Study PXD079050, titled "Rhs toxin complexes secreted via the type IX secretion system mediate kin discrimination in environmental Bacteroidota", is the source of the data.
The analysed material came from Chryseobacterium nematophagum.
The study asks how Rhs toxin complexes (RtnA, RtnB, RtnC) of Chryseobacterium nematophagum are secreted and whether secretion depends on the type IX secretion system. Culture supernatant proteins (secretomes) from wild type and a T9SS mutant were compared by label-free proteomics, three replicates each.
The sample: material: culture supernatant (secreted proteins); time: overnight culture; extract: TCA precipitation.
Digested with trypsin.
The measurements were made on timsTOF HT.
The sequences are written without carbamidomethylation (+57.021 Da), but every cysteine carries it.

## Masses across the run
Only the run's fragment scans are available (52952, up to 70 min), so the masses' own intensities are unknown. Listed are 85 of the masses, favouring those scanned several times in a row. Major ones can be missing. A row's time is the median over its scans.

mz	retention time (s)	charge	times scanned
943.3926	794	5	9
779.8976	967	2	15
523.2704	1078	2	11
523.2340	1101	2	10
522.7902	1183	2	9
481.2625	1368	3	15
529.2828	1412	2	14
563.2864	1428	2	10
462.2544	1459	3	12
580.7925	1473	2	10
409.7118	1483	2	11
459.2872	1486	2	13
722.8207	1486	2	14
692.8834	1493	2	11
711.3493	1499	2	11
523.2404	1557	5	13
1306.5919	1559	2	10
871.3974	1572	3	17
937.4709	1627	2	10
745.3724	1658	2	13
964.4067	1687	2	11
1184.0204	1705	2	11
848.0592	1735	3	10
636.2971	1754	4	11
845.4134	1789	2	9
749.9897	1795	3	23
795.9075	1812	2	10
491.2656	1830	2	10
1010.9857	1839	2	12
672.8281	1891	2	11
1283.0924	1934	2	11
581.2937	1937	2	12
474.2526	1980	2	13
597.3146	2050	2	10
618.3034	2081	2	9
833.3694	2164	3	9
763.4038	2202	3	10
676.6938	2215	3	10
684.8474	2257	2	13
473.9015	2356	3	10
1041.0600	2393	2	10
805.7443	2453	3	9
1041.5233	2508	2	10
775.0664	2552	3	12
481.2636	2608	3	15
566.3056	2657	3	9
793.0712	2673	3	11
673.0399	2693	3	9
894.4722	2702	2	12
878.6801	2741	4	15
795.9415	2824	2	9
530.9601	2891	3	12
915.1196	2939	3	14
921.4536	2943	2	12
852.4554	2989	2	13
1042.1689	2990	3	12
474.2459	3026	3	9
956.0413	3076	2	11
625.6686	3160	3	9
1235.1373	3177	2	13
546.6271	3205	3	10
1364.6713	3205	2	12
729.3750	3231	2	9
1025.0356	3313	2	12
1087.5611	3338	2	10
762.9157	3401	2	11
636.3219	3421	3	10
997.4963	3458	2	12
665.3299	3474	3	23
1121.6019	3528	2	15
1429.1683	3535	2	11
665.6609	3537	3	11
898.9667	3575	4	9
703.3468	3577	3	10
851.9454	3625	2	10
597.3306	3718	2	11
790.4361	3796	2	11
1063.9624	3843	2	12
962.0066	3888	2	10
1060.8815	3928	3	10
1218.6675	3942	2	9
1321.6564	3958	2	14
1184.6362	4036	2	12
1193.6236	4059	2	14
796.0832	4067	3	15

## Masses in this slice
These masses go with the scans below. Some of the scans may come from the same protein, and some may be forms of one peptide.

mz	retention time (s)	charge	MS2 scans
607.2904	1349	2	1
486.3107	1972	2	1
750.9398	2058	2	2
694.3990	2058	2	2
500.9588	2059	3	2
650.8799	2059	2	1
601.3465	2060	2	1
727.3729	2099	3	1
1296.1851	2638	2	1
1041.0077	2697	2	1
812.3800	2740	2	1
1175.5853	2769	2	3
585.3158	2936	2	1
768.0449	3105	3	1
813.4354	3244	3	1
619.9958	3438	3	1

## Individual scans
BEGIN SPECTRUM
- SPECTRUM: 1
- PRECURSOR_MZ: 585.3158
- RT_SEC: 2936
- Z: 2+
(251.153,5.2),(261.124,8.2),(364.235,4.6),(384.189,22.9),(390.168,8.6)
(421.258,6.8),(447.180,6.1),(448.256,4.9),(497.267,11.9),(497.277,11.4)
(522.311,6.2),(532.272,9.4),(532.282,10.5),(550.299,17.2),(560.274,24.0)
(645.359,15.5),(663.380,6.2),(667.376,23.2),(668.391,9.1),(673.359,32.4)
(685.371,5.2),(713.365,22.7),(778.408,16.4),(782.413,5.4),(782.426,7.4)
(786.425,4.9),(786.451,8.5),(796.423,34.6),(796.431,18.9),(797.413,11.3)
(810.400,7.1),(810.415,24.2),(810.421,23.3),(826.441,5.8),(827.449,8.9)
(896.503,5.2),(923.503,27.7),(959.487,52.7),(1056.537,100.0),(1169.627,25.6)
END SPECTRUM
Peak identities:
384.189: y(3) +HLD
667.376: y(6) +GIL
796.423: y(7) +E
959.487: y(8) +Y
1056.537: y(9) +P
560.274: b(5)
673.359: b(6) +I
786.451: b(7) +L
923.503: b(8) +H
778.408: y(7)-H2O
532.282: a(5)
645.359: a(6)
1169.627: parent
251.153: internal-LH
261.124: internal-PY
364.235: internal-ILH
390.168: internal-PYE
421.258: internal-GILH
Proposed sequence: IPYEGILHLD 0.99
Source protein: arginine deiminase (D1631_01220, A0A3M7TCR7)

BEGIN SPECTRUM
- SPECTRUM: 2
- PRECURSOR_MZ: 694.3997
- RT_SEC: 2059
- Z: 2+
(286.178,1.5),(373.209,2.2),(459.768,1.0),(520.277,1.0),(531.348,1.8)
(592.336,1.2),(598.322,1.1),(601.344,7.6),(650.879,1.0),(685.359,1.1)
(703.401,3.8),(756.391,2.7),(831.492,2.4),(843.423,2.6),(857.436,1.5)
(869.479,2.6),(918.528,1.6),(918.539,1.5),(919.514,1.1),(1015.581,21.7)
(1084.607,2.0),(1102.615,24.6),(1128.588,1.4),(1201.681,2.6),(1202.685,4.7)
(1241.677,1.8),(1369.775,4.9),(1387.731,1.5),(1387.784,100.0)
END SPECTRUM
Peak identities:
531.348: y(5)
703.401: y(7) +GD
831.492: y(8) +K
918.528: y(9) +S
459.768: y(9) 2+
1015.581: y(10) +P
1102.615: y(11) +S
1201.681: y(12) +V
601.344: y(12) 2+
650.879: y(13) 2+ +V
286.178: b(3) +SVV
373.209: b(4) +S
857.436: b(9)
1128.588: b(12) +LSA
1241.677: b(13) +L
1084.607: y(11)-H2O
592.336: y(12)-H2O 2+
520.277: b(11)-H2O 2+
1387.784: parent
598.322: internal-PSKGDL
Proposed sequence: SVVSPSKGDLSALK 0.99
Source protein: Uncharacterized protein (D1632_04670, A0A3M7LD73)

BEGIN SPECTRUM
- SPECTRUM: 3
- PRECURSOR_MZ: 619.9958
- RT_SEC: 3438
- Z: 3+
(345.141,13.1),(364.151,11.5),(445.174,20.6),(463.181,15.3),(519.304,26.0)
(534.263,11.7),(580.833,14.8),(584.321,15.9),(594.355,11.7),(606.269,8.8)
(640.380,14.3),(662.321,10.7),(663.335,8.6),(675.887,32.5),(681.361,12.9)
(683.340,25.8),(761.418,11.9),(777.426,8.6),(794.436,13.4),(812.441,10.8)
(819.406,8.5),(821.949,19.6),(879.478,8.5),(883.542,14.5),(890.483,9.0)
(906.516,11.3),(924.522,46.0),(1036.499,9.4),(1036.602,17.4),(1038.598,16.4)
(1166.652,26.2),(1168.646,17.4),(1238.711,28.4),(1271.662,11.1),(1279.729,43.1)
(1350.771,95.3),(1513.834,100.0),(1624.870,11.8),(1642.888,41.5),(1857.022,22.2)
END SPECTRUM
Peak identities:
683.340: y(5)
924.522: y(7) +LK
519.304: y(8) 2+ +I
1166.652: y(9) +E
1279.729: y(10) +I
640.380: y(10) 2+
1350.771: y(11) +A
675.887: y(11) 2+
1513.834: y(12) +Y
1642.888: y(13) +E
821.949: y(13) 2+
345.141: b(3) +TNE
906.516: y(7)-H2O
1624.870: y(13)-H2O
364.151: internal-EYA
Proposed sequence: TNEYAIEILKEYFPK 0.99
Source protein: arginine deiminase (D1631_01220, A0A3M7TCR7)

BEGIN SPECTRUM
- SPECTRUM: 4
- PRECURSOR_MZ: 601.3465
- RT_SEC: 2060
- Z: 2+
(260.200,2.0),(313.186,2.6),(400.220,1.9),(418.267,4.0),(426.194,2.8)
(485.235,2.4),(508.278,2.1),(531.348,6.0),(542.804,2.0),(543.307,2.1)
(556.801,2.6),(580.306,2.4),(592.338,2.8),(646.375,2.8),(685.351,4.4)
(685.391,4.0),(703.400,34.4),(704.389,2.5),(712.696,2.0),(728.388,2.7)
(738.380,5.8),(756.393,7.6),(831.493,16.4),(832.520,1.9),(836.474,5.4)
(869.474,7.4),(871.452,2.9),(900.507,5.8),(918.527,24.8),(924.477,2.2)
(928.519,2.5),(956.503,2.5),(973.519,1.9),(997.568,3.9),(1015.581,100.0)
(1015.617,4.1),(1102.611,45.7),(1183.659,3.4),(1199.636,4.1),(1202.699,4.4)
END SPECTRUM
Relative to scan 2, the neutral mass is about 186.11 Da lighter. Recurring here: that scan's y(5), y(7), y(8), y(9), y(10) and y(11).
Peak identities:
260.200: y(2) +LK
418.267: y(4) +SA
531.348: y(5) +L
646.375: y(6) +D
703.400: y(7) +G
831.493: y(8) +K
918.527: y(9) +S
1015.581: y(10) +P
1102.611: y(11) +S
871.452: b(9)
685.391: y(7)-H2O
900.507: y(9)-H2O
997.568: y(10)-H2O
542.804: y(11)-H2O 2+
924.477: b(10)-H2O
592.338: parent-H2O 2+
313.186: internal-PSK
400.220: internal-SPSK
485.235: internal-PSKGD
543.307: y(11)-H2O 2+ isotope
Proposed sequence: VSPSKGDLSALK 0.99
Source protein: Uncharacterized protein (D1632_04670, A0A3M7LD73)

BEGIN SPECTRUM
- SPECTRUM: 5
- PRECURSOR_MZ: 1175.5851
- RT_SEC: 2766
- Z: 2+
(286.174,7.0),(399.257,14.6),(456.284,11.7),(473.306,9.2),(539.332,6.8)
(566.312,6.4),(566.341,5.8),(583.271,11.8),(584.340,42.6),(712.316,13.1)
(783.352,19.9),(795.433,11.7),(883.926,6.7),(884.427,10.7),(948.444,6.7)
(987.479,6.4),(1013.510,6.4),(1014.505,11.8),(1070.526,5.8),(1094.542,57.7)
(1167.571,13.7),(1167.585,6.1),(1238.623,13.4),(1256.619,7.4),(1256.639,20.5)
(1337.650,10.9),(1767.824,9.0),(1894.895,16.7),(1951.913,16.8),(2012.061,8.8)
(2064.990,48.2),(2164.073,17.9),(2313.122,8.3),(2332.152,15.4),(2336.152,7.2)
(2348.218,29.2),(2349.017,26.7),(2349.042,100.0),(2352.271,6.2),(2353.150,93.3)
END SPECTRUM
Peak identities:
583.271: y(5)
712.316: y(6) +E
783.352: y(7) +A
1094.542: y(10) +PTL
1337.650: y(13) +GSV
883.926: y(17) 2+
1894.895: y(18) +Q
1951.913: y(19) +G
2064.990: y(20) +L
2164.073: y(21) +V
286.174: b(3) +SVV
399.257: b(4) +L
456.284: b(5) +G
584.340: b(6) +Q
795.433: b(8) +PN
1013.510: b(10) +SM
1070.526: b(11) +G
1256.639: b(13) +SV
566.341: b(6)-H2O
1238.623: b(13)-H2O
884.427: y(17) 2+ isotope
Proposed sequence: SVVLGQPNSMGSVPTLAESYDAK 0.99
Source protein: arginine deiminase (D1631_01220, A0A3M7TCR7)

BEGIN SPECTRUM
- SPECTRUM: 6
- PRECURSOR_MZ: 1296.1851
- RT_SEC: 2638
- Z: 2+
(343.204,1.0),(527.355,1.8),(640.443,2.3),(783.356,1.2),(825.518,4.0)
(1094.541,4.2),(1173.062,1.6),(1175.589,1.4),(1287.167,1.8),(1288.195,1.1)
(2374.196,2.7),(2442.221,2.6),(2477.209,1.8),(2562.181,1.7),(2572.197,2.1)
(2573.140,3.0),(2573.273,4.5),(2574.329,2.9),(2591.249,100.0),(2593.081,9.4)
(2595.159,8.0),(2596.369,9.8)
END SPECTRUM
Compared with scan 5, this peptide measures about 241.20 Da heavier. Recurring here: scan 5's y(7) and y(10). Moved by the same mass: that scan's b(4) to 640.443 (b(6) here).
Peak identities:
783.356: y(7)
1094.541: y(10) +PTL
1175.589: y(23) 2+
527.355: b(5)
640.443: b(6) +L
825.518: b(8) +GQ
2374.196: b(23)
1287.167: parent-H2O 2+
Proposed sequence: LKSVVLGQPNSMGSVPTLAESYDAK 0.90
Source protein: arginine deiminase (D1631_01220, A0A3M7TCR7)

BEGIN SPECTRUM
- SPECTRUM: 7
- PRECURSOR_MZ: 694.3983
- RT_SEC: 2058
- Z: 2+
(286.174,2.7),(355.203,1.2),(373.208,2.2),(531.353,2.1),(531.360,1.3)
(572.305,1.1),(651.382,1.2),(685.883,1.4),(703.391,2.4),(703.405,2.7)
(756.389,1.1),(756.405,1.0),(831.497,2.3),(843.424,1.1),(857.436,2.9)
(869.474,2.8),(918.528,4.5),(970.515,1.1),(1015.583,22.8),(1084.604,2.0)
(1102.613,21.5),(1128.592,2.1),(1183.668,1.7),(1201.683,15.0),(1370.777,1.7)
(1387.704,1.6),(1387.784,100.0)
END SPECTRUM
The same precursor as scan 2 and at about the same time. The peaks in common include that scan's b(12), y(5), y(7), y(8), y(9), y(10), y(11) and y(12).
Peak identities:
531.353: y(5)
703.405: y(7) +GD
831.497: y(8) +K
918.528: y(9) +S
1015.583: y(10) +P
1102.613: y(11) +S
1201.683: y(12) +V
286.174: b(3) +SVV
373.208: b(4) +S
857.436: b(9)
970.515: b(10) +L
1128.592: b(12) +SA
1084.604: y(11)-H2O
1183.668: y(12)-H2O
355.203: b(4)-H2O
685.883: parent-NH3 2+
1387.784: parent
Proposed sequence: SVVSPSKGDLSALK 0.99
Source protein: Uncharacterized protein (D1632_04670, A0A3M7LD73)

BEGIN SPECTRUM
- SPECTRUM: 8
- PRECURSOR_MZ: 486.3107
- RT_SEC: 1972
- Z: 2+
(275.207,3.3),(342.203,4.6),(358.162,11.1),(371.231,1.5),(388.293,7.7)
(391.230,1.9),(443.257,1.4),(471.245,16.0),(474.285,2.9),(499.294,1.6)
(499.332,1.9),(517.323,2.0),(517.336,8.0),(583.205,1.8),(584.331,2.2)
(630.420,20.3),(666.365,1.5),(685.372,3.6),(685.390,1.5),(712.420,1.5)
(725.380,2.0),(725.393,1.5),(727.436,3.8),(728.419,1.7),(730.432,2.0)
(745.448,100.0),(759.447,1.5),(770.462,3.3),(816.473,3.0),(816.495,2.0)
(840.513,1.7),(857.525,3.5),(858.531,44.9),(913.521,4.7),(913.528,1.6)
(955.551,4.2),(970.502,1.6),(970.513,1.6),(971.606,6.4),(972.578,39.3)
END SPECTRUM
Peak identities:
275.207: y(2) +KK
388.293: y(3) +L
517.336: y(4) +E
630.420: y(5) +L
745.448: y(6) +D
858.531: y(7) +I
342.203: b(3) +IID
584.331: b(5) +LE
727.436: y(6)-H2O
728.419: y(6)-NH3
840.513: y(7)-H2O
358.162: internal-DLE
371.231: internal-ELK
471.245: internal-IDLE
Proposed sequence: IIDLELKK 0.99
Source protein: arginine deiminase (D1631_01220, A0A3M7TCR7)

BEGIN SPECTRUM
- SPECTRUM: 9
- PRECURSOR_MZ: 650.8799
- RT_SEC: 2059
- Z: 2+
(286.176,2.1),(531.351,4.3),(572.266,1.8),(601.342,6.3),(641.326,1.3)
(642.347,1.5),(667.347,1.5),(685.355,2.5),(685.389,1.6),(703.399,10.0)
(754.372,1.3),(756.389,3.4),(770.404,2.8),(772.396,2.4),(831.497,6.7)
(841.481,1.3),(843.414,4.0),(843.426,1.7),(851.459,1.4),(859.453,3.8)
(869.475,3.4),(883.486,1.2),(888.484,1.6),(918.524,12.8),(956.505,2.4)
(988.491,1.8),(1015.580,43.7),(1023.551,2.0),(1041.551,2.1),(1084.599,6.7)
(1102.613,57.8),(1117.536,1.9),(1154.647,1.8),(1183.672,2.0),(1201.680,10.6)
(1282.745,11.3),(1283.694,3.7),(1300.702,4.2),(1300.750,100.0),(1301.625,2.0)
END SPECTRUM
Compared with scan 7, the neutral mass is about 87.04 Da lighter. The peaks in common include scan 7's y(5), y(7), y(8), y(9), y(10), y(11) and y(12). Moved by the same mass: that scan's b(4) to 286.176 (b(3) here), b(9) to 770.404 (b(8) here), b(10) to 883.486 (b(9) here), b(12) to 1041.551 (b(11) here).
Peak identities:
531.351: y(5)
703.399: y(7) +GD
831.497: y(8) +K
918.524: y(9) +S
1015.580: y(10) +P
1102.613: y(11) +S
1201.680: y(12) +V
601.342: y(12) 2+
286.176: b(3) +VVS
770.404: b(8)
883.486: b(9) +L
1041.551: b(11) +SA
1154.647: b(12) +L
685.389: y(7)-H2O
1084.599: y(11)-H2O
1183.672: y(12)-H2O
1023.551: b(11)-H2O
1300.750: parent
Proposed sequence: VVSPSKGDLSALK 0.99
Source protein: Uncharacterized protein (D1632_04670, A0A3M7LD73)

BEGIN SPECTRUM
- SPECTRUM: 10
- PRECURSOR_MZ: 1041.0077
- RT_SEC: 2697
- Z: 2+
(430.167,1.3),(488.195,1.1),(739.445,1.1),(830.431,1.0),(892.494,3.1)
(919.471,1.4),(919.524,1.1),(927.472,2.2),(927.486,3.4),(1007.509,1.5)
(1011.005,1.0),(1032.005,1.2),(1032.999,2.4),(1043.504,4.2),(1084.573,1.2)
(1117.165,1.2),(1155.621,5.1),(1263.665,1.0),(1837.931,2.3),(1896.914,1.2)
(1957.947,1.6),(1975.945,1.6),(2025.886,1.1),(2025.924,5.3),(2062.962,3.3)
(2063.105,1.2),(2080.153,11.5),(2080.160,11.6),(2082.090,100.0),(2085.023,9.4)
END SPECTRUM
Peak identities:
892.494: y(7)
1263.665: y(10) +EEI
1837.931: y(15)
919.471: y(15) 2+
430.167: b(3) +NEW
1032.005: parent-H2O 2+
Proposed sequence: NEWGMTVEEIPYREISK 0.90
Source protein: arginine deiminase (D1631_01220, A0A3M7TCR7)

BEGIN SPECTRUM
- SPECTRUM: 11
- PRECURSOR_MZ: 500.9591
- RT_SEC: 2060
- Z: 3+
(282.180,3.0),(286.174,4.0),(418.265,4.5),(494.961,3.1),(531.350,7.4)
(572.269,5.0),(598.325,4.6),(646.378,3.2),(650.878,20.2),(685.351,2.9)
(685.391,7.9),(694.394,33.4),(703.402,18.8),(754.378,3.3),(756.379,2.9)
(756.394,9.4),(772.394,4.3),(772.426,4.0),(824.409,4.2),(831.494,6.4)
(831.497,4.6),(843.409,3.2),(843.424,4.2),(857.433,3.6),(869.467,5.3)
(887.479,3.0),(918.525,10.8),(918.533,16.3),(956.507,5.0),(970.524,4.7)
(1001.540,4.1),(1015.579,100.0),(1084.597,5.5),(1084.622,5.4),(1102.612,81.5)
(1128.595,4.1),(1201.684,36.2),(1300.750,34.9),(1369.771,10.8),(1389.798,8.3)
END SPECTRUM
Against scan 2, the neutral mass is about 113.07 Da heavier. Recurring here: that scan's y(5), y(7), y(8), y(9), y(10), y(11), y(12) and y(13) 2+. Moved by the same mass: scan 2's b(9) to 970.524 (b(10) here).
Peak identities:
418.265: y(4)
531.350: y(5) +L
646.378: y(6) +D
703.402: y(7) +G
831.494: y(8) +K
918.525: y(9) +S
1015.579: y(10) +P
1102.612: y(11) +S
1201.684: y(12) +V
1300.750: y(13) +V
650.878: y(13) 2+
694.394: y(14) 2+ +S
970.524: b(10)
685.391: y(7)-H2O
1084.597: y(11)-H2O
1369.771: y(14)-H2O
282.180: b(3)-H2O
494.961: parent-H2O 3+
286.174: internal-SVV
Proposed sequence: ISVVSPSKGDLSALK 0.99
Source protein: Uncharacterized protein (D1632_04670, A0A3M7LD73)

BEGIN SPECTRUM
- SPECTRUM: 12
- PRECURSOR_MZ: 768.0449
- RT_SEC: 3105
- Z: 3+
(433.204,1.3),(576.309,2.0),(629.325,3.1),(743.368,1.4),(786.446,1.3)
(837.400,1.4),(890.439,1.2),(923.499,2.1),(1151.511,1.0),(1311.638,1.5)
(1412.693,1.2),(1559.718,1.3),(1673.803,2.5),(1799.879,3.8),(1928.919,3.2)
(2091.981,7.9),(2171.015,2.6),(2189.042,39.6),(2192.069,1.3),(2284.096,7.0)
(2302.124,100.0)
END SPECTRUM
Compared with scan 1, this peptide measures about 1132.50 Da heavier. The peaks in common include that scan's b(7) and b(8). Shifted by that mass: that scan's y(6) to 1799.879 (y(16) here), y(7) to 1928.919 (y(17) here), y(8) to 2091.981 (y(18) here), y(9) to 2189.042 (y(19) here).
Peak identities:
433.204: y(4)
629.325: y(6) +PV
743.368: y(7) +N
890.439: y(8) +F
1151.511: y(10) +CT
1799.879: y(16)
1928.919: y(17) +E
2091.981: y(18) +Y
2189.042: y(19) +P
786.446: b(7)
923.499: b(8) +H
576.309: b(10) 2+ +LD
1311.638: b(11) +C
1412.693: b(12) +T
1673.803: b(14) +FN
837.400: b(14) 2+
2171.015: y(19)-H2O
2302.124: parent
Proposed sequence: IPYEGILHLDCTFNPVGNDK 0.99
Source protein: arginine deiminase (D1631_01220, A0A3M7TCR7)

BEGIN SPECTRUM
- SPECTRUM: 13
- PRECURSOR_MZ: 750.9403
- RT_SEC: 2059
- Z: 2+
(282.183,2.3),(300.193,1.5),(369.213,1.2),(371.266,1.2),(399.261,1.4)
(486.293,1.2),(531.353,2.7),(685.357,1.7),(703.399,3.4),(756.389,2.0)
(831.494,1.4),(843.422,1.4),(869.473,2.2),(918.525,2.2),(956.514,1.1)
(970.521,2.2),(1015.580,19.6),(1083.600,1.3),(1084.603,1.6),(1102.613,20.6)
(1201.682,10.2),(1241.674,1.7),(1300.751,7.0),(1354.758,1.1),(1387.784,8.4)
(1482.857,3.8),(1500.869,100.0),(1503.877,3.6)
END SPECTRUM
The same neutral mass as scan 11, in a different charge state and at about the same time. The peaks in common include scan 11's y(5), y(7), y(8), y(9), y(10), y(11), y(12) and y(13).
Peak identities:
531.353: y(5)
703.399: y(7) +GD
831.494: y(8) +K
918.525: y(9) +S
1015.580: y(10) +P
1102.613: y(11) +S
1201.682: y(12) +V
1300.751: y(13) +V
1387.784: y(14) +S
300.193: b(3) +ISV
399.261: b(4) +V
486.293: b(5) +S
970.521: b(10)
1083.600: b(11) +L
1241.674: b(13) +SA
1354.758: b(14) +L
1084.603: y(11)-H2O
282.183: b(3)-H2O
371.266: a(4)
1500.869: parent
Proposed sequence: ISVVSPSKGDLSALK 0.99
Source protein: Uncharacterized protein (D1632_04670, A0A3M7LD73)

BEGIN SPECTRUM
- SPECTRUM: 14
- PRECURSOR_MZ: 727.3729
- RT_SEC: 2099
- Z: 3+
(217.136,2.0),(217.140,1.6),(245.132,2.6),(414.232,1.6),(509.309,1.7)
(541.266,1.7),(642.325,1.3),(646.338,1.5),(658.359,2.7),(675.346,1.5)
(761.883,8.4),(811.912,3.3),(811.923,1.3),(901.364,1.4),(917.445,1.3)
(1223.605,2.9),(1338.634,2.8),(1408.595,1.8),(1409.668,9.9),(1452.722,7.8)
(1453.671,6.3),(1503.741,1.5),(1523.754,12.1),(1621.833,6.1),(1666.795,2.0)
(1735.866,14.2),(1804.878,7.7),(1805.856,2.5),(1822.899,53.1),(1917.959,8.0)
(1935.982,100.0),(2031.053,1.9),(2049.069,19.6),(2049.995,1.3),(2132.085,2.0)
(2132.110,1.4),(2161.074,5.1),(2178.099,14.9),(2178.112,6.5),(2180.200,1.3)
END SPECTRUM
Peak identities:
509.309: y(4)
1223.605: y(10)
1338.634: y(11) +D
1409.668: y(12) +A
761.883: y(13) 2+ +I
1621.833: y(14) +V
1735.866: y(15) +N
1822.899: y(16) +S
1935.982: y(17) +I
2049.069: y(18) +I
245.132: b(2) +MI
658.359: b(6)
1804.878: y(16)-H2O
1805.856: y(16)-NH3
1917.959: y(17)-H2O
2031.053: y(18)-H2O
217.136: a(2)
Proposed sequence: MIISNVIADRADEQDAYKK 0.99
Source protein: arginine deiminase (D1631_01220, A0A3M7TCR7)

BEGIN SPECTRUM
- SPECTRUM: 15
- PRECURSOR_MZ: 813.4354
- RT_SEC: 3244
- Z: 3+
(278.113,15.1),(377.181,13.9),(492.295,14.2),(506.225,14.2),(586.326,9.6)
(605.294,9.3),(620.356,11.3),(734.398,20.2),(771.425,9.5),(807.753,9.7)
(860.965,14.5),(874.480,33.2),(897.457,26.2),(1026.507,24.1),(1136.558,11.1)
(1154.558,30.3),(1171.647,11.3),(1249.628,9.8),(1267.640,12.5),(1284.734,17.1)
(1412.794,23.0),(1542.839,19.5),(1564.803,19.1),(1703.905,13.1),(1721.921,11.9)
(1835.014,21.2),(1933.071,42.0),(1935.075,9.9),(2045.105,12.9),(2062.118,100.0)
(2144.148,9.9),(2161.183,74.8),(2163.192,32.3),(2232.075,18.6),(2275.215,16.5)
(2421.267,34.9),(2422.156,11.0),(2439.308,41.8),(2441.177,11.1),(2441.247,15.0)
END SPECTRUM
Peak identities:
492.295: y(4)
620.356: y(5) +Q
734.398: y(6) +N
897.457: y(7) +Y
1026.507: y(8) +E
1154.558: y(9) +Q
1267.640: y(10) +I
1564.803: y(13) +PSI
860.965: y(14) 2+ +R
1933.071: y(16) +VL
2062.118: y(17) +E
2161.183: y(18) +V
2275.215: y(19) +N
278.113: b(2) +YN
377.181: b(3) +V
506.225: b(4) +E
605.294: b(5) +V
874.480: b(7) +LR
1171.647: b(10) +PSI
586.326: b(10) 2+
1284.734: b(11) +I
1412.794: b(12) +Q
771.425: b(13) 2+ +E
1136.558: y(9)-H2O
1249.628: y(10)-H2O
1703.905: y(14)-NH3
2045.105: y(17)-NH3
2144.148: y(18)-NH3
807.753: parent-NH3 3+
Proposed sequence: YNVEVLRPSIIQEYNQVFAR 0.99
Source protein: arginine deiminase (D1631_01220, A0A3M7TCR7)

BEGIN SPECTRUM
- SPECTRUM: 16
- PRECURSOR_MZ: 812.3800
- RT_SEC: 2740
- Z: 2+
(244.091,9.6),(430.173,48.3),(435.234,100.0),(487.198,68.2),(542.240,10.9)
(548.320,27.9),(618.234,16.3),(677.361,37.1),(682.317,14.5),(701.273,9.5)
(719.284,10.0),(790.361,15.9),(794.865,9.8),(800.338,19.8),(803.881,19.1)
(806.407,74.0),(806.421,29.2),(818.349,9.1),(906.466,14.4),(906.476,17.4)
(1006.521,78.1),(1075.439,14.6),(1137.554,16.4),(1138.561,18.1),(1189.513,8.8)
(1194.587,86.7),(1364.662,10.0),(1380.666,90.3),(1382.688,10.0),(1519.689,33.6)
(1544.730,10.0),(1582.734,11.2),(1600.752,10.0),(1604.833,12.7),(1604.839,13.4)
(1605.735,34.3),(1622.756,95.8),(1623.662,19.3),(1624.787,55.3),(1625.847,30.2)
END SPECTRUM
Relative to scan 10, the neutral mass is about 457.26 Da lighter. Recurring here: that scan's b(3). Shifted by that mass: that scan's y(7) to 435.234 (y(3) here), y(10) to 806.407 (y(6) here), y(15) to 1380.666 (y(11) here).
Peak identities:
435.234: y(3) +PYR
548.320: y(4) +I
677.361: y(5) +E
806.407: y(6) +E
1006.521: y(8) +TV
1137.554: y(9) +M
1194.587: y(10) +G
1380.666: y(11) +W
244.091: b(2) +NE
430.173: b(3) +W
487.198: b(4) +G
618.234: b(5) +M
719.284: b(6) +T
818.349: b(7) +V
1189.513: b(10) +EEI
682.317: y(11)-NH3 2+
701.273: b(6)-H2O
800.338: b(7)-H2O
790.361: a(7)
1138.561: y(9) isotope
Proposed sequence: NEWGMTVEEIPYR 0.99
Source protein: arginine deiminase (D1631_01220, A0A3M7TCR7)

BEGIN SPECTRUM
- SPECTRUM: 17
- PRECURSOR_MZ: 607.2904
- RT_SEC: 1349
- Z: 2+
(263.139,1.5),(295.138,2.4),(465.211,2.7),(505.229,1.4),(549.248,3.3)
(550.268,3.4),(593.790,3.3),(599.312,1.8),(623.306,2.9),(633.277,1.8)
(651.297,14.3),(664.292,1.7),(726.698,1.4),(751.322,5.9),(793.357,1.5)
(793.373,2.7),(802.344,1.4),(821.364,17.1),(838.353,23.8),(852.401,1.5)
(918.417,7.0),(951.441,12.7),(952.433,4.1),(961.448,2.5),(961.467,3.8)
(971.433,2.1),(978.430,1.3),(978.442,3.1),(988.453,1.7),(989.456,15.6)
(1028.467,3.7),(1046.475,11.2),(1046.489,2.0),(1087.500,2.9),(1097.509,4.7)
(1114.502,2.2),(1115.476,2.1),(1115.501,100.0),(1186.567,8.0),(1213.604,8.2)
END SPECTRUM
Peak identities:
664.292: y(6)
751.322: y(7) +S
838.353: y(8) +S
951.441: y(9) +I
1114.502: y(10) +Y
263.139: b(2) +VY
Proposed sequence: VYISSDGTSER 0.99
Source protein: Uncharacterized protein (D1632_04670, A0A3M7LD73)

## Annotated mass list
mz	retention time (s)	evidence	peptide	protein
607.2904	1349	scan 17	VYISSDGTSER	Uncharacterized protein (A0A3M7LD73)
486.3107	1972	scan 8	IIDLELKK	arginine deiminase (A0A3M7TCR7)
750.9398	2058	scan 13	ISVVSPSKGDLSALK	Uncharacterized protein (A0A3M7LD73)
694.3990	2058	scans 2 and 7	SVVSPSKGDLSALK	Uncharacterized protein (A0A3M7LD73)
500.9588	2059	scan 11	ISVVSPSKGDLSALK	Uncharacterized protein (A0A3M7LD73)
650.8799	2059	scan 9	VVSPSKGDLSALK	Uncharacterized protein (A0A3M7LD73)
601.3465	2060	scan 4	VSPSKGDLSALK	Uncharacterized protein (A0A3M7LD73)
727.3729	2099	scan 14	MIISNVIADRADEQDAYKK	arginine deiminase (A0A3M7TCR7)
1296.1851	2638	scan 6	LKSVVLGQPNSMGSVPTLAESYDAK	arginine deiminase (A0A3M7TCR7)
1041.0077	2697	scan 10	NEWGMTVEEIPYREISK	arginine deiminase (A0A3M7TCR7)
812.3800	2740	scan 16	NEWGMTVEEIPYR	arginine deiminase (A0A3M7TCR7)
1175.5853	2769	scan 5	SVVLGQPNSMGSVPTLAESYDAK	arginine deiminase (A0A3M7TCR7)
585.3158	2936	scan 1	IPYEGILHLD	arginine deiminase (A0A3M7TCR7)
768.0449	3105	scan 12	IPYEGILHLDCTFNPVGNDK	arginine deiminase (A0A3M7TCR7)
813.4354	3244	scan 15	YNVEVLRPSIIQEYNQVFAR	arginine deiminase (A0A3M7TCR7)
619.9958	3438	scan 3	TNEYAIEILKEYFPK	arginine deiminase (A0A3M7TCR7)

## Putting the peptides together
- Scans 1, 3, 5, 6, 8, 10, 12, 14, 15 and 16: 10 peptides of arginine deiminase (D1631_01220, A0A3M7TCR7). These scans cover residues 12-36, 66-85, 95-113, 162-176, 179-186, 190-209 and 273-289 of its 304 residues.
- Scans 2, 4, 7, 9, 11, 13 and 17: 5 peptides of Uncharacterized protein (D1632_04670, A0A3M7LD73). These scans cover residues 78-92 and 96-106 of its 170 residues.